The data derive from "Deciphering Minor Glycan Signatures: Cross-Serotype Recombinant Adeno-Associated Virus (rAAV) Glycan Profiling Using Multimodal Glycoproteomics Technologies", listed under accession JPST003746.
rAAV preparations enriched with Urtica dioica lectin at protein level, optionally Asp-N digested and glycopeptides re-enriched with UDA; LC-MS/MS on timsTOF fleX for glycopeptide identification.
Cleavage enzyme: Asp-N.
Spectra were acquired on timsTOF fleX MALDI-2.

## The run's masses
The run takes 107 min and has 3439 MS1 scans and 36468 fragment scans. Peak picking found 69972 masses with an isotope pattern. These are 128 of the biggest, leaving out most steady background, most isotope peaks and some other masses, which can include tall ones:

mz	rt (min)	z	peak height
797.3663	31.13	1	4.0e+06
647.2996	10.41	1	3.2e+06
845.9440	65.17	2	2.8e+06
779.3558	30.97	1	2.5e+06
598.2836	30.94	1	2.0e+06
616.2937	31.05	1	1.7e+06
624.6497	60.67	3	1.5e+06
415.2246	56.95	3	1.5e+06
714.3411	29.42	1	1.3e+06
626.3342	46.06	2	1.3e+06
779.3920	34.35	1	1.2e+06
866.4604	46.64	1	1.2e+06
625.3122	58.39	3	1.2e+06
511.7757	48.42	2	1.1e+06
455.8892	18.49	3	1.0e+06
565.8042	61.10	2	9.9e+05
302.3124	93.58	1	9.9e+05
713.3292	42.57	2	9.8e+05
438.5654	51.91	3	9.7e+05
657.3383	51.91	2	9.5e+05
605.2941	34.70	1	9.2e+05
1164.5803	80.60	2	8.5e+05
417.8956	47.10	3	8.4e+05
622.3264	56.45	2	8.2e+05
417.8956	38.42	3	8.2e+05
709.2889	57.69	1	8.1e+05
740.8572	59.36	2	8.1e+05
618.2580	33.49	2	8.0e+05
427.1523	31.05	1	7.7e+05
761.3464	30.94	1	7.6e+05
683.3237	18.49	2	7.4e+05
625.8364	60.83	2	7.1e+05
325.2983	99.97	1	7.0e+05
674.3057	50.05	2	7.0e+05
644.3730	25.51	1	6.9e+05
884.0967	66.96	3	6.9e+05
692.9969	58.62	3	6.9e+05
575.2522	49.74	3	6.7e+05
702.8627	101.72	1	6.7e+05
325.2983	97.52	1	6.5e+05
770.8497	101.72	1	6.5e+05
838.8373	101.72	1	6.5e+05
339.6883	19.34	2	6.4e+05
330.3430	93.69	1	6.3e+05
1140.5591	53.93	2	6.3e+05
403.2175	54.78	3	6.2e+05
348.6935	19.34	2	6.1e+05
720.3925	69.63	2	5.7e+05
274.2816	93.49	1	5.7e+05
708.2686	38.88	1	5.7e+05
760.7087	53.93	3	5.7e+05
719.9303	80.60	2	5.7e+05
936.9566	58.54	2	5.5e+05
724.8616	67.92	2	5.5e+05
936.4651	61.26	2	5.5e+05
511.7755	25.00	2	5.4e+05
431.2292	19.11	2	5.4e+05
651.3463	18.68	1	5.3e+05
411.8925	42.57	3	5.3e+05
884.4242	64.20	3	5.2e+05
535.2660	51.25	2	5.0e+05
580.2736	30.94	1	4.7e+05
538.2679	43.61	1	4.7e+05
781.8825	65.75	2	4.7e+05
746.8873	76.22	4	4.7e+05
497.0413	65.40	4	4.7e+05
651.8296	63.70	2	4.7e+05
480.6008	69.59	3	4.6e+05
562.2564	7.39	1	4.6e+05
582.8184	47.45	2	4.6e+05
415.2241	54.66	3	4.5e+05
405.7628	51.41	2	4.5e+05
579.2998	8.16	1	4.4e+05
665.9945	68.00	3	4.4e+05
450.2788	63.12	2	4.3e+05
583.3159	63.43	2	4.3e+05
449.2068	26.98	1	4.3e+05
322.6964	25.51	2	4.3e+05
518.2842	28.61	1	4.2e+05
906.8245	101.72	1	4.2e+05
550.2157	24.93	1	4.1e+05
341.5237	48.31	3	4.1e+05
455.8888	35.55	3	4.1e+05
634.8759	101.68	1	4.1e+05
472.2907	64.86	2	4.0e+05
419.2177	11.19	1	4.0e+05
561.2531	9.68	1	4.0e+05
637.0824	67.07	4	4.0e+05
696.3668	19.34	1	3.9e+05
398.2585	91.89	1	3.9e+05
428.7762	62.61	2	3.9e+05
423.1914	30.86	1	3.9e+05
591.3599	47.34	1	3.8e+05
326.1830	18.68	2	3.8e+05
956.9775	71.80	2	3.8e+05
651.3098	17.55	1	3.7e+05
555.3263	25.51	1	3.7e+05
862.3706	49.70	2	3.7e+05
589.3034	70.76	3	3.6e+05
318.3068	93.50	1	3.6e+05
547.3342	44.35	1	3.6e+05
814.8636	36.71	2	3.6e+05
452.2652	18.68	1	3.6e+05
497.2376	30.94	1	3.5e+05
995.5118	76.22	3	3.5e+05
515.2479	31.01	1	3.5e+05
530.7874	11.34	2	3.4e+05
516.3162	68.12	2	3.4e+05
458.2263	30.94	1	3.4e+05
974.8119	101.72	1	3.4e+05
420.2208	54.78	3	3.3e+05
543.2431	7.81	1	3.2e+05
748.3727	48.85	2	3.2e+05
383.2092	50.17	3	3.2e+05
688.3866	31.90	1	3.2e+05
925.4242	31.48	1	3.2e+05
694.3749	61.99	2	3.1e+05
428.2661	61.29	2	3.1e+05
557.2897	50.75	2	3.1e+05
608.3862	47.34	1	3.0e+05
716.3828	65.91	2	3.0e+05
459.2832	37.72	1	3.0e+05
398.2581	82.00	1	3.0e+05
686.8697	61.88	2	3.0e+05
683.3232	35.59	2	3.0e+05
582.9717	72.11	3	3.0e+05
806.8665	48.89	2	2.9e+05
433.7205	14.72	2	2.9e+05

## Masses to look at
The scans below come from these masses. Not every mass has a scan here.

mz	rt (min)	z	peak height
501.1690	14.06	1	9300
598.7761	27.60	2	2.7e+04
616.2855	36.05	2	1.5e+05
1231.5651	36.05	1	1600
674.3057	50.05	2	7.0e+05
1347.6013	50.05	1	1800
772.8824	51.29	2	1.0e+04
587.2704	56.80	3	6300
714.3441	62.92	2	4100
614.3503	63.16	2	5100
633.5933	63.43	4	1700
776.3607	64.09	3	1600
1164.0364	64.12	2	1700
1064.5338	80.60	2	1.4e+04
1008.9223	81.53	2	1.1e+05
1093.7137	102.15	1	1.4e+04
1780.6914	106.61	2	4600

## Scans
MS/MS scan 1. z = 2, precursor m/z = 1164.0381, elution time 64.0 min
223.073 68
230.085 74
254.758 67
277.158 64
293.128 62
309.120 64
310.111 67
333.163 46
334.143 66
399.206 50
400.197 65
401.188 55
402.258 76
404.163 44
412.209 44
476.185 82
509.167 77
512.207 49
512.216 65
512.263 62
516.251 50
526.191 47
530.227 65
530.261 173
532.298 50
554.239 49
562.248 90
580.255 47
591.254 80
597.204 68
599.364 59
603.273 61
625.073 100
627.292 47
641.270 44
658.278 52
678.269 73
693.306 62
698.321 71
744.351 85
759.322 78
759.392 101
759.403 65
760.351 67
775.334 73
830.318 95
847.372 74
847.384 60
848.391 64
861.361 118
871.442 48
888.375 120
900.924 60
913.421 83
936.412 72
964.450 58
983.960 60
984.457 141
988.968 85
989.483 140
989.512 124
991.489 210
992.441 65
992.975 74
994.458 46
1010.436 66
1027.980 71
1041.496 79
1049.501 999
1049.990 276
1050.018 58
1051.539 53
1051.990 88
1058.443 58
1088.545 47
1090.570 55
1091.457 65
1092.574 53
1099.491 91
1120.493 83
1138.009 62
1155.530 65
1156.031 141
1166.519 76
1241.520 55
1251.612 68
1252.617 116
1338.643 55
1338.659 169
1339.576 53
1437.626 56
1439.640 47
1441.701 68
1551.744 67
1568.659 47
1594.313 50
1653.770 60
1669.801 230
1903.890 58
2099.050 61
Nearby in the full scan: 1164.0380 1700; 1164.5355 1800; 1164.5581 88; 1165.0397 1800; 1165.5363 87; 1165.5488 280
Plausible peptides: {"DNPPSFTETSYVTEVEENRI": "confident, 99%"}
Fragment matches:
b3-H2O: 309.12
int. PPSFT: 530.26
int. PSFTE: 562.25
b6: 658.28
b7: 759.32
y6: 759.40
b8: 888.38
y8: 989.48
y18^2: 1049.50
b10-H2O: 1058.44
y9: 1088.55
p-NH3^2: 1155.53
p-NH3^2+i: 1156.03
y10: 1251.61
y11: 1338.66
b13: 1439.64
y13-NH3: 1551.74
b14: 1568.66
y14: 1669.80
y16: 1903.89

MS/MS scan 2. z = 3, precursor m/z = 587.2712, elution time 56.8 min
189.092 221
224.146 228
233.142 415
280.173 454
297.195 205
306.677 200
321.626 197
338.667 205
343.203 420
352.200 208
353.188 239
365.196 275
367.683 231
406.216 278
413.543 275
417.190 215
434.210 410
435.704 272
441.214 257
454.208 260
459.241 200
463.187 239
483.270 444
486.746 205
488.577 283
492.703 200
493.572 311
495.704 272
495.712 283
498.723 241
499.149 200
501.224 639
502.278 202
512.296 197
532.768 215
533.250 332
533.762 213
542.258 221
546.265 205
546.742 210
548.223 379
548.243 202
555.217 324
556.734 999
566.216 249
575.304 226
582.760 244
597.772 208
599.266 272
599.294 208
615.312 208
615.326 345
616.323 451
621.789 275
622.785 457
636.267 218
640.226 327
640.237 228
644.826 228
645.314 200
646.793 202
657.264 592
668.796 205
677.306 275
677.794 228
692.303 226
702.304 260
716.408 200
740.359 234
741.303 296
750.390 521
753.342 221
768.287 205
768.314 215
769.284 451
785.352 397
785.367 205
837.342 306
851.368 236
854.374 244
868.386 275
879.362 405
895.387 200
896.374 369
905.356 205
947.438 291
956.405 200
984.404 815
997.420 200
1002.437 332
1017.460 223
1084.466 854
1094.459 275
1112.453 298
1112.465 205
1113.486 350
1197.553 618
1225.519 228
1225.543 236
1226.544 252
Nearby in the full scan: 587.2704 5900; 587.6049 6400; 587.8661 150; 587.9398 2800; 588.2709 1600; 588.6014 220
Plausible peptides: {"DTKNRYC[+45.9877]GQLQM[+15.9949]IQ": "unlikely, 30%"}
Fragment matches:
b4-H2O: 441.21
b8^2: 492.70
b9-NH3^2: 548.22
b9^2: 556.73
b5: 615.33
b11-NH3^2: 668.80
b11^2: 677.31
a8: 956.41
b8: 984.40
a9: 1084.47
b9-H2O: 1094.46
b9: 1112.47
a10: 1197.55
b10: 1225.54
b10+i: 1226.54

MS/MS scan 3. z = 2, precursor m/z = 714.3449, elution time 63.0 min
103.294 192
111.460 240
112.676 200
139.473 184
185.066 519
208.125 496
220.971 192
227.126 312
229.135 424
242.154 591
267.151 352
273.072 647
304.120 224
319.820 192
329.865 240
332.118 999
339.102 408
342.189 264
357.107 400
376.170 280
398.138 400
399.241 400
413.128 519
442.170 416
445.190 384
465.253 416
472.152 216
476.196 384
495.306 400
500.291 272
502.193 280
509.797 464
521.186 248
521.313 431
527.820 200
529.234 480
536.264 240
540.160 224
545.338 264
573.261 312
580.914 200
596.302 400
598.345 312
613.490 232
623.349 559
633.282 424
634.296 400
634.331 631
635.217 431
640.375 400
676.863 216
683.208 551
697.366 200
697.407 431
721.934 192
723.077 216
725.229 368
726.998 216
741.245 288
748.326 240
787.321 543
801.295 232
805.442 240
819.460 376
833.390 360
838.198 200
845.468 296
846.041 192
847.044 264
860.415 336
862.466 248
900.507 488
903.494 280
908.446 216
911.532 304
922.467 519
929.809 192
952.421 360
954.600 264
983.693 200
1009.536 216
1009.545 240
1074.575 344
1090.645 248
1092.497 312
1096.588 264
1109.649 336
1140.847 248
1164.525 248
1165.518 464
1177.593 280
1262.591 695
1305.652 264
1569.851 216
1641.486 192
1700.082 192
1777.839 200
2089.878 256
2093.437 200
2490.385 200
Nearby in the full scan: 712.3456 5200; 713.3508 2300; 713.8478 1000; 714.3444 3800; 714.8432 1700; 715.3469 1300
Plausible peptides: {"DDTSFGGNLGKAVF": "probable, 90%"}
Fragment matches:
y5: 521.31
b12-H2O^2: 573.26
y8: 805.44
y9-NH3: 845.47
y9: 862.47
y10: 1009.55
b11: 1092.50
y11: 1096.59
b13: 1262.59

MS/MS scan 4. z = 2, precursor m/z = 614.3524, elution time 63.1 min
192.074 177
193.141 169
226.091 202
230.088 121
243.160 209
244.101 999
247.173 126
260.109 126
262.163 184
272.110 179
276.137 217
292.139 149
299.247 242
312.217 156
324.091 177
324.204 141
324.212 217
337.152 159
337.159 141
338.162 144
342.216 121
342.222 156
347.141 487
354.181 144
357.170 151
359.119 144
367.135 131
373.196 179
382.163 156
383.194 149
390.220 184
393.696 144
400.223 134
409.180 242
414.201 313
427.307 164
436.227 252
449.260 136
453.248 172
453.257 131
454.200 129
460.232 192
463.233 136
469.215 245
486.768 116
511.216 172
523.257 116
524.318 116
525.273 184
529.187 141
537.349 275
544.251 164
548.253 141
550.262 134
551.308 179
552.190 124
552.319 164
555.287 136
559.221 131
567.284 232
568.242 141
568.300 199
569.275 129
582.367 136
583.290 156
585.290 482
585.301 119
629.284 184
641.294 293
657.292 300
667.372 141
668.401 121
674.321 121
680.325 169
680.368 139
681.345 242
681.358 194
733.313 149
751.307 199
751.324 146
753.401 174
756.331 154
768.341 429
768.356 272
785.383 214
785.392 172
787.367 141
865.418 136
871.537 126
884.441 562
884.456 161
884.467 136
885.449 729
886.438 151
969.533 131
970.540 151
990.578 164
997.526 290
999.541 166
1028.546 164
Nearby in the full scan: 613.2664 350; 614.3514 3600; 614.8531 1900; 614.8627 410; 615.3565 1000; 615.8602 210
Plausible peptides: {"DALNENKVLVL": "probable, 90%"}
Fragment matches:
b4: 414.20
b6: 657.29
b7-NH3: 768.36
b7: 785.38
b8: 884.44
b9: 997.53

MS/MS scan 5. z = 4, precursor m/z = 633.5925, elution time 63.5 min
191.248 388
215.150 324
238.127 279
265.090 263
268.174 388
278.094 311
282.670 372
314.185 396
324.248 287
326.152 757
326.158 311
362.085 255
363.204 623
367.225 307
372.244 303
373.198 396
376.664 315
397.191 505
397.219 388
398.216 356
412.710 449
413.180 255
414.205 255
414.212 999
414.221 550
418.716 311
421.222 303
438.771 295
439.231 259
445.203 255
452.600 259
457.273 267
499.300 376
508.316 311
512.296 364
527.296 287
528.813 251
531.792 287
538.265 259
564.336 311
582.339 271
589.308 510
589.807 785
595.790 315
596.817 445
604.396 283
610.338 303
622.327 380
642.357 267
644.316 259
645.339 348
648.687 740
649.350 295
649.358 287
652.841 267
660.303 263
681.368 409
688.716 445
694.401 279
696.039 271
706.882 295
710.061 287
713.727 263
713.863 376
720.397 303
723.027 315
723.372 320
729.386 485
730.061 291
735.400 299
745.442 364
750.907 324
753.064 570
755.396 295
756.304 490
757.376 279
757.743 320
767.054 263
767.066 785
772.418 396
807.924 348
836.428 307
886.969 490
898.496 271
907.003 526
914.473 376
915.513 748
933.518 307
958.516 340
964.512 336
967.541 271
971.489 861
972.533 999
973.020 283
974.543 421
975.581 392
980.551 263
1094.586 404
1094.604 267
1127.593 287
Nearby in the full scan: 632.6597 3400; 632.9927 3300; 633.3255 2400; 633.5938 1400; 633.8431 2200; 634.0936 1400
Plausible peptides: {"DARALTQTGGPHVKARVANPSGNLT": "probable, 90%"}
Fragment matches:
b4: 414.21
a5: 499.30
b5: 527.30
b6-H2O: 610.34
b19^3: 648.69
b13^2: 652.84
b21^3: 710.06
b23^3: 767.07
y15-NH3^2: 772.42
b18-NH3^2: 907.00
b9: 914.47
b18^2: 915.51
b10: 971.49
b19^2: 972.53

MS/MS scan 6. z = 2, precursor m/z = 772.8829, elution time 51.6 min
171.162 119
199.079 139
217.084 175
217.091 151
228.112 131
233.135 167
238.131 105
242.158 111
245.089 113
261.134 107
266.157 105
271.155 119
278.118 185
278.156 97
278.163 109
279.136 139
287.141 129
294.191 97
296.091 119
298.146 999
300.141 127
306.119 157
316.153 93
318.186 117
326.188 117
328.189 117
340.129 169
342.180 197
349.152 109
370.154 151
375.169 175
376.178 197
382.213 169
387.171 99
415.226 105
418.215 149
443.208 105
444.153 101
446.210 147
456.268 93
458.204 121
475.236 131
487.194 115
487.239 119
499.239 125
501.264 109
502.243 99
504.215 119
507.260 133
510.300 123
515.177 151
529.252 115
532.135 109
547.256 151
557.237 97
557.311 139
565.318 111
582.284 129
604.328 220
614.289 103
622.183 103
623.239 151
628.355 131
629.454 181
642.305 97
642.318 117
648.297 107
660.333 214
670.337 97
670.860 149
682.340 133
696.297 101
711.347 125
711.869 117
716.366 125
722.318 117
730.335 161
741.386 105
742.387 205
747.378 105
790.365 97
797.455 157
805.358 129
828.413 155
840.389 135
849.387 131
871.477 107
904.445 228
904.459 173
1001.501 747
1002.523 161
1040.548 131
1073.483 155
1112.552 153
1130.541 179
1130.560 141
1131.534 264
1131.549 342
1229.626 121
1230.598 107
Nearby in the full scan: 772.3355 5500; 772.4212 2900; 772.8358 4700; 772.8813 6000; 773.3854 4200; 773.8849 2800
Plausible peptides: {"DTVVEPYNATLSVH": "confident, 99%"}
Fragment matches:
b2: 217.08
b3-H2O: 298.15
b3: 316.15
y3: 342.18
b4: 415.23
y9^2: 501.26
y7: 741.39
y8: 904.46
y9: 1001.50
b10-NH3: 1073.48
y10-H2O: 1112.55
y10: 1130.54
y11: 1229.63

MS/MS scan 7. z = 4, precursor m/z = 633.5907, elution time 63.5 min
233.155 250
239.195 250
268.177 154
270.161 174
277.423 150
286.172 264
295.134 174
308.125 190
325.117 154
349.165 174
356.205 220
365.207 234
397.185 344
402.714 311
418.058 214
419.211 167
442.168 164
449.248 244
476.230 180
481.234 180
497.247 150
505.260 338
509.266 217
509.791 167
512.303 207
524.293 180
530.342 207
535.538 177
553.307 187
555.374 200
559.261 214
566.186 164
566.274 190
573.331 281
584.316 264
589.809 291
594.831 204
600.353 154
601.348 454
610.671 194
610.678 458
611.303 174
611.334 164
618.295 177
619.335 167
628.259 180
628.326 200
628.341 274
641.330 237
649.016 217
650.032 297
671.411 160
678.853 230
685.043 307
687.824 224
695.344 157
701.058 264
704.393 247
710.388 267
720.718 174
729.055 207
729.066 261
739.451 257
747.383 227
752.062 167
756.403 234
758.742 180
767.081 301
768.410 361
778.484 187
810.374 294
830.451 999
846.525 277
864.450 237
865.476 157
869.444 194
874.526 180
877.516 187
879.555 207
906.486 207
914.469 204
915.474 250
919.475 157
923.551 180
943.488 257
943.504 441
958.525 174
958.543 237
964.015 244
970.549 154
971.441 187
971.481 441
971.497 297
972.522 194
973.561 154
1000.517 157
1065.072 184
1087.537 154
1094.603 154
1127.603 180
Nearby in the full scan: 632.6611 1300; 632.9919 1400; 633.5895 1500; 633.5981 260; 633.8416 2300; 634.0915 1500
Same precursor as scan 5 and at about the same time. Shared peaks include that scan's b9, b10, b19^2 and b23^3.
Plausible peptides: {"DARALTQTGGPHVKARVANPSGNLT": "probable, 90%"}
Fragment matches:
b4-NH3: 397.19
b18^3: 610.68
b6-NH3: 611.30
b6: 628.34
b22^3: 729.06
b7: 756.40
b23^3: 767.08
b16^2: 830.45
b18-H2O^2: 906.49
b9: 914.47
y19-H2O^2: 943.50
b19-NH3^2: 964.02
b10: 971.50
b19^2: 972.52

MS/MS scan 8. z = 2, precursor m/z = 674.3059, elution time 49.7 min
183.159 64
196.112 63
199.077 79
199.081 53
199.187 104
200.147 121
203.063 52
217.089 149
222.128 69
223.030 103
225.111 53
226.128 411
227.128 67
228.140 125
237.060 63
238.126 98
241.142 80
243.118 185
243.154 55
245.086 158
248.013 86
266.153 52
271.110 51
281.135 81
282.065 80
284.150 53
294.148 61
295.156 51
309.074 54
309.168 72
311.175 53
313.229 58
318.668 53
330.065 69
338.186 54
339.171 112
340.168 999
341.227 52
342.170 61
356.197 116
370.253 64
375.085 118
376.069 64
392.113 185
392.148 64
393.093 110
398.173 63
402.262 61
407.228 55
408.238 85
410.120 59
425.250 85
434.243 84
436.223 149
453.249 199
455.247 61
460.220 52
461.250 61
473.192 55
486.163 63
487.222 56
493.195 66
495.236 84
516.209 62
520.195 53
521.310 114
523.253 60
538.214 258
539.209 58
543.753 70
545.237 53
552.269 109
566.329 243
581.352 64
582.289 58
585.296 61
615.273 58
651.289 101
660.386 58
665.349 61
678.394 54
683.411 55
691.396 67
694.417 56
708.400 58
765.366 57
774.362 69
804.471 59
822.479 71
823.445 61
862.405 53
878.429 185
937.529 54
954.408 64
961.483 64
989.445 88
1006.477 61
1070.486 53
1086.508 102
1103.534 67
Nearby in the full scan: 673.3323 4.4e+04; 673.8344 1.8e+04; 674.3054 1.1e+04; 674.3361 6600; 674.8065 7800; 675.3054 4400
Plausible peptides: {"DEPQNLIKQNC[+45.9877]": "probable, 90%"}
Fragment matches:
y3-NH3: 393.09
y3: 410.12
y8-NH3^2: 495.24
y4: 538.21
y9-NH3^2: 543.75
y9^2: 552.27
b10-NH3^2: 582.29
y5: 651.29
y7: 878.43
y8-NH3: 989.45
y8: 1006.48
y9-NH3: 1086.51
y9: 1103.53

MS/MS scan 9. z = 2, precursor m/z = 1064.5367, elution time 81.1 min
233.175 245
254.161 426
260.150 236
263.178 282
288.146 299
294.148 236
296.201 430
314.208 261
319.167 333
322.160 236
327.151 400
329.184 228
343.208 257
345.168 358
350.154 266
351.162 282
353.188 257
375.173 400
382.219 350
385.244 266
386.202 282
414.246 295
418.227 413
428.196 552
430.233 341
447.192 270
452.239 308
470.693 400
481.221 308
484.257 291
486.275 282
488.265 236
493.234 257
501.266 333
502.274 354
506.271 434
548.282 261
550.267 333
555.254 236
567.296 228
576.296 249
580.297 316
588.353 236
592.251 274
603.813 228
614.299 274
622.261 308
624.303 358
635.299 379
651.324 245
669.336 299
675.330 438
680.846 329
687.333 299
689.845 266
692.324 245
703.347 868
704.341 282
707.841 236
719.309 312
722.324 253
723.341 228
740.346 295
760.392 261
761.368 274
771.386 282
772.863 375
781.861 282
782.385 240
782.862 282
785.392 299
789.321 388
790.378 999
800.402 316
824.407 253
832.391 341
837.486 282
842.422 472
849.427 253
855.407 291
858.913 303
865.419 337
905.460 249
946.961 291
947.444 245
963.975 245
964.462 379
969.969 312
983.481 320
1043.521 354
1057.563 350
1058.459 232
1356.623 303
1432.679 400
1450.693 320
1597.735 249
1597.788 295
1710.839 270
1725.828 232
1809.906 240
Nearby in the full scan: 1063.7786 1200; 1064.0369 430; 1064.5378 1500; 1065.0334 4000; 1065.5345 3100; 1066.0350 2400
Plausible peptides: {"AGITGTWYNQLGSTFIVTAGA": "probable, 90%"}
Fragment matches:
y4: 319.17
y5: 418.23
b6: 501.27
b7-H2O: 669.34
b7: 687.33
b8-H2O: 832.39
y10-H2O: 905.46
b9-NH3: 947.44
b9: 964.46
b14-H2O: 1432.68
b14: 1450.69
b15: 1597.79
b16: 1710.84
b17: 1809.91

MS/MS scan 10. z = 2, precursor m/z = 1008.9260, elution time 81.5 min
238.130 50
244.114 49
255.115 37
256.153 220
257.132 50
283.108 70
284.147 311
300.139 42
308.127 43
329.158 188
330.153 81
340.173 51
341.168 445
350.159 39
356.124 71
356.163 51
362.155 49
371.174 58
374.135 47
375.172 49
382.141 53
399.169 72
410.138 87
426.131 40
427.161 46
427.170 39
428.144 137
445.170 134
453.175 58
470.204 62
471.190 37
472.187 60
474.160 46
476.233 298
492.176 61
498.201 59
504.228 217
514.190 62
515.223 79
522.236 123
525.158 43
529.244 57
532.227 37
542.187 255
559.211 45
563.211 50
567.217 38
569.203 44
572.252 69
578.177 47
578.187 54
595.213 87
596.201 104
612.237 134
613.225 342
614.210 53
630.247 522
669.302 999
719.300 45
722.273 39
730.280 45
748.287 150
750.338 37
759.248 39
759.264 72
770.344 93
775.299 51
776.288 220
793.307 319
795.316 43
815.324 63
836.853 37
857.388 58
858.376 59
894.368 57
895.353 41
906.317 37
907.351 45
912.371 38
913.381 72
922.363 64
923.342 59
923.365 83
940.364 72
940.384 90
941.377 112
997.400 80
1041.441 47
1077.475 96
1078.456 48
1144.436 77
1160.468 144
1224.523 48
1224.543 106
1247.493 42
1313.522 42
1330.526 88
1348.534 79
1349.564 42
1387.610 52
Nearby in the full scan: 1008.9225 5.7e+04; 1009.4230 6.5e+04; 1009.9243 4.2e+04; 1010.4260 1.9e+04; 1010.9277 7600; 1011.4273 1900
Plausible peptides: {"DGSNANAYFGYSTPWGYF": "confident, 99%"}
Fragment matches:
int. GYS: 308.13
b4-H2O: 356.12
b4: 374.14
b5-H2O: 427.16
b5-NH3: 428.14
b5: 445.17
int. PWGY: 504.23
b6-NH3: 542.19
b6: 559.21
y4: 572.25
b7-H2O: 612.24
b7-NH3: 613.23
b7: 630.25
y5: 669.30
y6: 770.34
b8-H2O: 775.30
b8-NH3: 776.29
b8: 793.31
y7: 857.39
b9-H2O: 922.36
b9-NH3: 923.34
b9: 940.38
b10: 997.40
y9: 1077.48
b11: 1160.47
y10: 1224.54
b12: 1247.49
b13-H2O: 1330.53
b13: 1348.53
y11: 1387.61

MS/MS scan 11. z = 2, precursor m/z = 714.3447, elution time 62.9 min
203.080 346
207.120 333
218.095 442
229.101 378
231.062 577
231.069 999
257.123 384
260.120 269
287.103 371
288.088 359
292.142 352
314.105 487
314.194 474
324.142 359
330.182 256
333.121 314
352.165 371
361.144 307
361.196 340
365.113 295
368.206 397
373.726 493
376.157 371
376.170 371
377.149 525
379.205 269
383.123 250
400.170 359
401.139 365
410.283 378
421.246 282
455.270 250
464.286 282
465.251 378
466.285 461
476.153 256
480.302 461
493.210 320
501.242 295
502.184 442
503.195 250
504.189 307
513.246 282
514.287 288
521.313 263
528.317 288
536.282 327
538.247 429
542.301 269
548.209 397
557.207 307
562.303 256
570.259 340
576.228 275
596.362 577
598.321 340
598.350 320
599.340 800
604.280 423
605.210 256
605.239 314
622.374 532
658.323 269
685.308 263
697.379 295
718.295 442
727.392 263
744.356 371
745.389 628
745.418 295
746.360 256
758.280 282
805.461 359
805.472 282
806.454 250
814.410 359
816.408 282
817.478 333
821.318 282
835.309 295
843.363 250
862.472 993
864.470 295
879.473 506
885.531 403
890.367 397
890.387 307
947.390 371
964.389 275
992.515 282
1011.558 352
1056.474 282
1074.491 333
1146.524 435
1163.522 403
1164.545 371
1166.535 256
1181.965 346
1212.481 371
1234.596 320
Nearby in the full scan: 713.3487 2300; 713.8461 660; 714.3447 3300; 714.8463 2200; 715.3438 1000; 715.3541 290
Plausible peptides: {"DDTSFGGNLGKAVF": "possible, 60%"}
Fragment matches:
b2: 231.06
y4: 464.29
y5: 521.31
b11-NH3^2: 538.25
b5-H2O: 548.21
b6-H2O: 605.21
y8: 805.46
y9: 862.47
b9-NH3: 890.37
b10-NH3: 947.39
b10: 964.39
y10-NH3: 992.52
b11-H2O: 1074.49
b12-NH3: 1146.52
b12: 1163.52

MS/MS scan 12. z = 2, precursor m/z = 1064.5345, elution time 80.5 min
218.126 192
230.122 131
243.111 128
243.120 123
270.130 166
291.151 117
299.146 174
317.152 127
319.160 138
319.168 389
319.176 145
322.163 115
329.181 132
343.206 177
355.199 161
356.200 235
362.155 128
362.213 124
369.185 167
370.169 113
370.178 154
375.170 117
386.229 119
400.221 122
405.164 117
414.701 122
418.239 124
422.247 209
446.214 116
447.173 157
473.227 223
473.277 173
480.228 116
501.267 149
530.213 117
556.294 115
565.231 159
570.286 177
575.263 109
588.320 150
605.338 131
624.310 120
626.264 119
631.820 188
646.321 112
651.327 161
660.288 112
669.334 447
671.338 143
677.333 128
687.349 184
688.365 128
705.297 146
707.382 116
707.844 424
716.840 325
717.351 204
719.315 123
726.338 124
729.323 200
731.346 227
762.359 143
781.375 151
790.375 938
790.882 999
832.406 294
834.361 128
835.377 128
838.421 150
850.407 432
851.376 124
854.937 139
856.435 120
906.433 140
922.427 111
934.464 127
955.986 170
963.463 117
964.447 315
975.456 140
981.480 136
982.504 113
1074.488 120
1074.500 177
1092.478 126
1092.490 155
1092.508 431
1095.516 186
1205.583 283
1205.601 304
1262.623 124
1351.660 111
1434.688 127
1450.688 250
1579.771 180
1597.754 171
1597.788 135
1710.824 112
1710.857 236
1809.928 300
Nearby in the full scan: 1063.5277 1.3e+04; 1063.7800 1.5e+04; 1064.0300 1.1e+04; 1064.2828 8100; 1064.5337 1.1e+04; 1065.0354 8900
The same precursor as scan 9. The peaks in common include that scan's b6, b7, b9, b14, b15, b16, b17 and y4.
Plausible peptides: {"AGITGTWYNQLGSTFIVTAGA": "confident, 99%"}
Fragment matches:
y4: 319.16
int. GITG: 329.18
b5: 400.22
b6: 501.27
b7-H2O: 669.33
b7: 687.35
b8-H2O: 832.41
b8: 850.41
b9: 964.45
b10-H2O: 1074.50
b10: 1092.51
b11: 1205.60
b12: 1262.62
b14: 1450.69
b15-H2O: 1579.77
b15: 1597.75
b16: 1710.86
b17: 1809.93

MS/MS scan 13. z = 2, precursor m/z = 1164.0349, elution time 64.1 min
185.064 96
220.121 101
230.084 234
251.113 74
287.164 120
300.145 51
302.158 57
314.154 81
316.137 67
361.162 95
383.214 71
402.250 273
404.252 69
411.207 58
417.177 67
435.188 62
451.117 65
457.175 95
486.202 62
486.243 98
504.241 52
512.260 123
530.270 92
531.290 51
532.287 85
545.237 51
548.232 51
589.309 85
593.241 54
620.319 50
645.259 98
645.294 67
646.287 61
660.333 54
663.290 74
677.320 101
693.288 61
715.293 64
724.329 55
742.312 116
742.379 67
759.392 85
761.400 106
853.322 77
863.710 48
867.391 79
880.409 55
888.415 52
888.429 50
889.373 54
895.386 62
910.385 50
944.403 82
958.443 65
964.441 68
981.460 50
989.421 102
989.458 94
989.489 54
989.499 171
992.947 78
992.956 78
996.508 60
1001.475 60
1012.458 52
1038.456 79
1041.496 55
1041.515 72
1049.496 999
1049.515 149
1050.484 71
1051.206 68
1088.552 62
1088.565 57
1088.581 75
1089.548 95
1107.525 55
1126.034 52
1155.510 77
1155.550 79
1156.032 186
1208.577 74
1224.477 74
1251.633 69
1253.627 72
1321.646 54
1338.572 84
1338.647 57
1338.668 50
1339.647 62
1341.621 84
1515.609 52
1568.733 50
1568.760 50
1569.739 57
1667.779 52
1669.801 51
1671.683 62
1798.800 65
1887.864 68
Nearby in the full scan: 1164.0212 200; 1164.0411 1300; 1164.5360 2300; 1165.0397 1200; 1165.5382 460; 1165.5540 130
Same precursor as scan 1 and at about the same time. Shared peaks include scan 1's y6, y8, y9, y10, y11, y14 and y18^2.
Plausible peptides: {"DNPPSFTETSYVTEVEENRI": "confident, 99%"}
Fragment matches:
y3: 402.25
y4: 531.29
y5: 660.33
b7-NH3: 742.31
y6-NH3: 742.38
y6: 759.39
y7: 888.43
b9: 989.42
y8: 989.49
y18^2: 1049.50
y9: 1088.55
p-NH3^2: 1155.51
y10: 1251.63
y11-NH3: 1321.65
b12: 1338.57
y11: 1338.65
y11+i: 1339.65
y13: 1568.73
y13+i: 1569.74
y14: 1669.80

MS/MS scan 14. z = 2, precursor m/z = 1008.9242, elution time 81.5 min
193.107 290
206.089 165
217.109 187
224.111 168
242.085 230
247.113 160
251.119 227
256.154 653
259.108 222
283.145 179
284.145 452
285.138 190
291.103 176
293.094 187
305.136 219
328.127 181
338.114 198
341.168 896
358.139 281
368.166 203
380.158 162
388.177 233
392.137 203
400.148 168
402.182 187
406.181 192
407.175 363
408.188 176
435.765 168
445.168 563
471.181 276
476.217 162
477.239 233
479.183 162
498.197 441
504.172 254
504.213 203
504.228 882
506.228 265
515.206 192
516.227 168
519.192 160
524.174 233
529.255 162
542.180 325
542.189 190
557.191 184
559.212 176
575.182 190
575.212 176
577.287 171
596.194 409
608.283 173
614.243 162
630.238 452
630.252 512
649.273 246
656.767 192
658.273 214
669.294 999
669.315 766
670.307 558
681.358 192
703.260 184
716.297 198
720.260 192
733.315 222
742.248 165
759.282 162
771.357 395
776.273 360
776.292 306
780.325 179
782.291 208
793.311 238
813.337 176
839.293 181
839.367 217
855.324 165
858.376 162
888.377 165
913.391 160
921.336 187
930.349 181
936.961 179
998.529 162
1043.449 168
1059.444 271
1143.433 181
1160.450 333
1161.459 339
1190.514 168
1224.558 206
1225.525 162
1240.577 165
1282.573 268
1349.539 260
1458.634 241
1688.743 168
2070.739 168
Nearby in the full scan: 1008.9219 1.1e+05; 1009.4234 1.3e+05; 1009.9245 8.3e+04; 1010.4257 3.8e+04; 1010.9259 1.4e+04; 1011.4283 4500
Same precursor as scan 10 and at about the same time. Shared peaks include that scan's b5, b6, b7, b8, b11, y5 and y10.
Plausible peptides: {"DGSNANAYFGYSTPWGYF": "probable, 90%"}
Fragment matches:
b5: 445.17
b6-NH3: 542.18
b6: 559.21
b7: 630.25
y5: 669.29
b8-NH3: 776.29
b8: 793.31
y7-H2O: 839.37
y9-H2O: 1059.44
b11-NH3: 1143.43
b11: 1160.45
b11+i: 1161.46
y10: 1224.56
y12: 1458.63

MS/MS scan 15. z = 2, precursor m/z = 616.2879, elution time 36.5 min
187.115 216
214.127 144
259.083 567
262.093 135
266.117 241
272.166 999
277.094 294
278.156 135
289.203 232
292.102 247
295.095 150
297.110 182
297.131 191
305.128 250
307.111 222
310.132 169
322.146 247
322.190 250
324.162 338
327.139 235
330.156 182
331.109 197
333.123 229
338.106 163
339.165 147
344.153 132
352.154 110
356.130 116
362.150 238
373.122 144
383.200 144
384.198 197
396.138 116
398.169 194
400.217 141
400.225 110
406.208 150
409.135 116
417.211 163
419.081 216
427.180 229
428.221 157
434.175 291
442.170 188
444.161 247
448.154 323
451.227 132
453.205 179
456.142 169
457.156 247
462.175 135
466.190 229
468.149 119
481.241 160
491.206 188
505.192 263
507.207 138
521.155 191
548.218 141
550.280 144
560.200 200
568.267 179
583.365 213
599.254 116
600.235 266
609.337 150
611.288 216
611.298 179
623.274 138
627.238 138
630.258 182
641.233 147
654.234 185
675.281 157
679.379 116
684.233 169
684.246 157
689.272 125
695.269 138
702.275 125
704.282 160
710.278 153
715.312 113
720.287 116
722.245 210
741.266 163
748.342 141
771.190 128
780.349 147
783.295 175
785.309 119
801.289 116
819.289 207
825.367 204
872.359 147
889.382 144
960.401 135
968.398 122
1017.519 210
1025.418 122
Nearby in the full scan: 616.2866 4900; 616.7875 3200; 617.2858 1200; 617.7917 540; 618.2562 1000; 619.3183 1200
Plausible peptides: {"DVNVEM[+15.9949]NAAPGV": "probable, 90%"}
Fragment matches:
y3: 272.17
a4: 400.23
b4: 428.22
b6: 704.28
b8-NH3: 872.36
b8: 889.38
b9: 960.40

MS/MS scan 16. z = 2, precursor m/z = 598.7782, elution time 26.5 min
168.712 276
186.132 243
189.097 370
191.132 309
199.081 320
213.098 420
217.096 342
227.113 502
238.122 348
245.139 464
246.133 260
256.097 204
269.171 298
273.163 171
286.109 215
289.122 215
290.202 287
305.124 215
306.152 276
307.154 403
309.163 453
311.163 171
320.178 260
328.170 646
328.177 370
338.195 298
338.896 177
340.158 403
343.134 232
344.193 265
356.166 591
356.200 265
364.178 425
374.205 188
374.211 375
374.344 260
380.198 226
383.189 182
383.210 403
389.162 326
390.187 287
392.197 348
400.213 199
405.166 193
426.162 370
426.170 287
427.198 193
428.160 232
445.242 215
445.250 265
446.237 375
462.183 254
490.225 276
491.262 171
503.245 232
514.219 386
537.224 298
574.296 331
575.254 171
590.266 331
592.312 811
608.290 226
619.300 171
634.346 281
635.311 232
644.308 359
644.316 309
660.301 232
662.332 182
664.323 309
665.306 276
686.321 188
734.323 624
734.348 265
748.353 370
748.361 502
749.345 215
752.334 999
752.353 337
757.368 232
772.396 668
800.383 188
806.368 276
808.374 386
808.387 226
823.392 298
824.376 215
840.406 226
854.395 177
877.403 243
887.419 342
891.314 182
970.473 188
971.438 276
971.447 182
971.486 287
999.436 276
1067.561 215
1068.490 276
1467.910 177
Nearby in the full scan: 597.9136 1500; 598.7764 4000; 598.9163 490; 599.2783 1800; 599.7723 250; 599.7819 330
Plausible peptides: {"DSVSVFNGAVSD": "probable, 90%"}
Fragment matches:
b4: 389.16
p-NH3^2: 590.27
b6: 635.31
b7: 749.35
b8: 806.37
y8: 808.39
b9: 877.40

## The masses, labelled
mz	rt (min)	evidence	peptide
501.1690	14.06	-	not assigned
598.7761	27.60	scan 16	DSVSVFNGAVSD
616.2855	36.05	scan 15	DVNVEM[+15.9949]NAAPGV
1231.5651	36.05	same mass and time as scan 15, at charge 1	DVNVEM[+15.9949]NAAPGV
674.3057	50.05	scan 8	DEPQNLIKQNC[+45.9877]
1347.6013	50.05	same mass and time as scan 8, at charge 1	DEPQNLIKQNC[+45.9877]
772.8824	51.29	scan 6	DTVVEPYNATLSVH
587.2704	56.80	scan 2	DTKNRYC[+45.9877]GQLQM[+15.9949]IQ (only a guess)
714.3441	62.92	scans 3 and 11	DDTSFGGNLGKAVF
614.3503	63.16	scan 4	DALNENKVLVL
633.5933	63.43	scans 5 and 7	DARALTQTGGPHVKARVANPSGNLT
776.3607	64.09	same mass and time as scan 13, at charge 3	DNPPSFTETSYVTEVEENRI
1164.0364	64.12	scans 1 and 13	DNPPSFTETSYVTEVEENRI
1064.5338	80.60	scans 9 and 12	AGITGTWYNQLGSTFIVTAGA
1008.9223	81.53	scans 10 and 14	DGSNANAYFGYSTPWGYF
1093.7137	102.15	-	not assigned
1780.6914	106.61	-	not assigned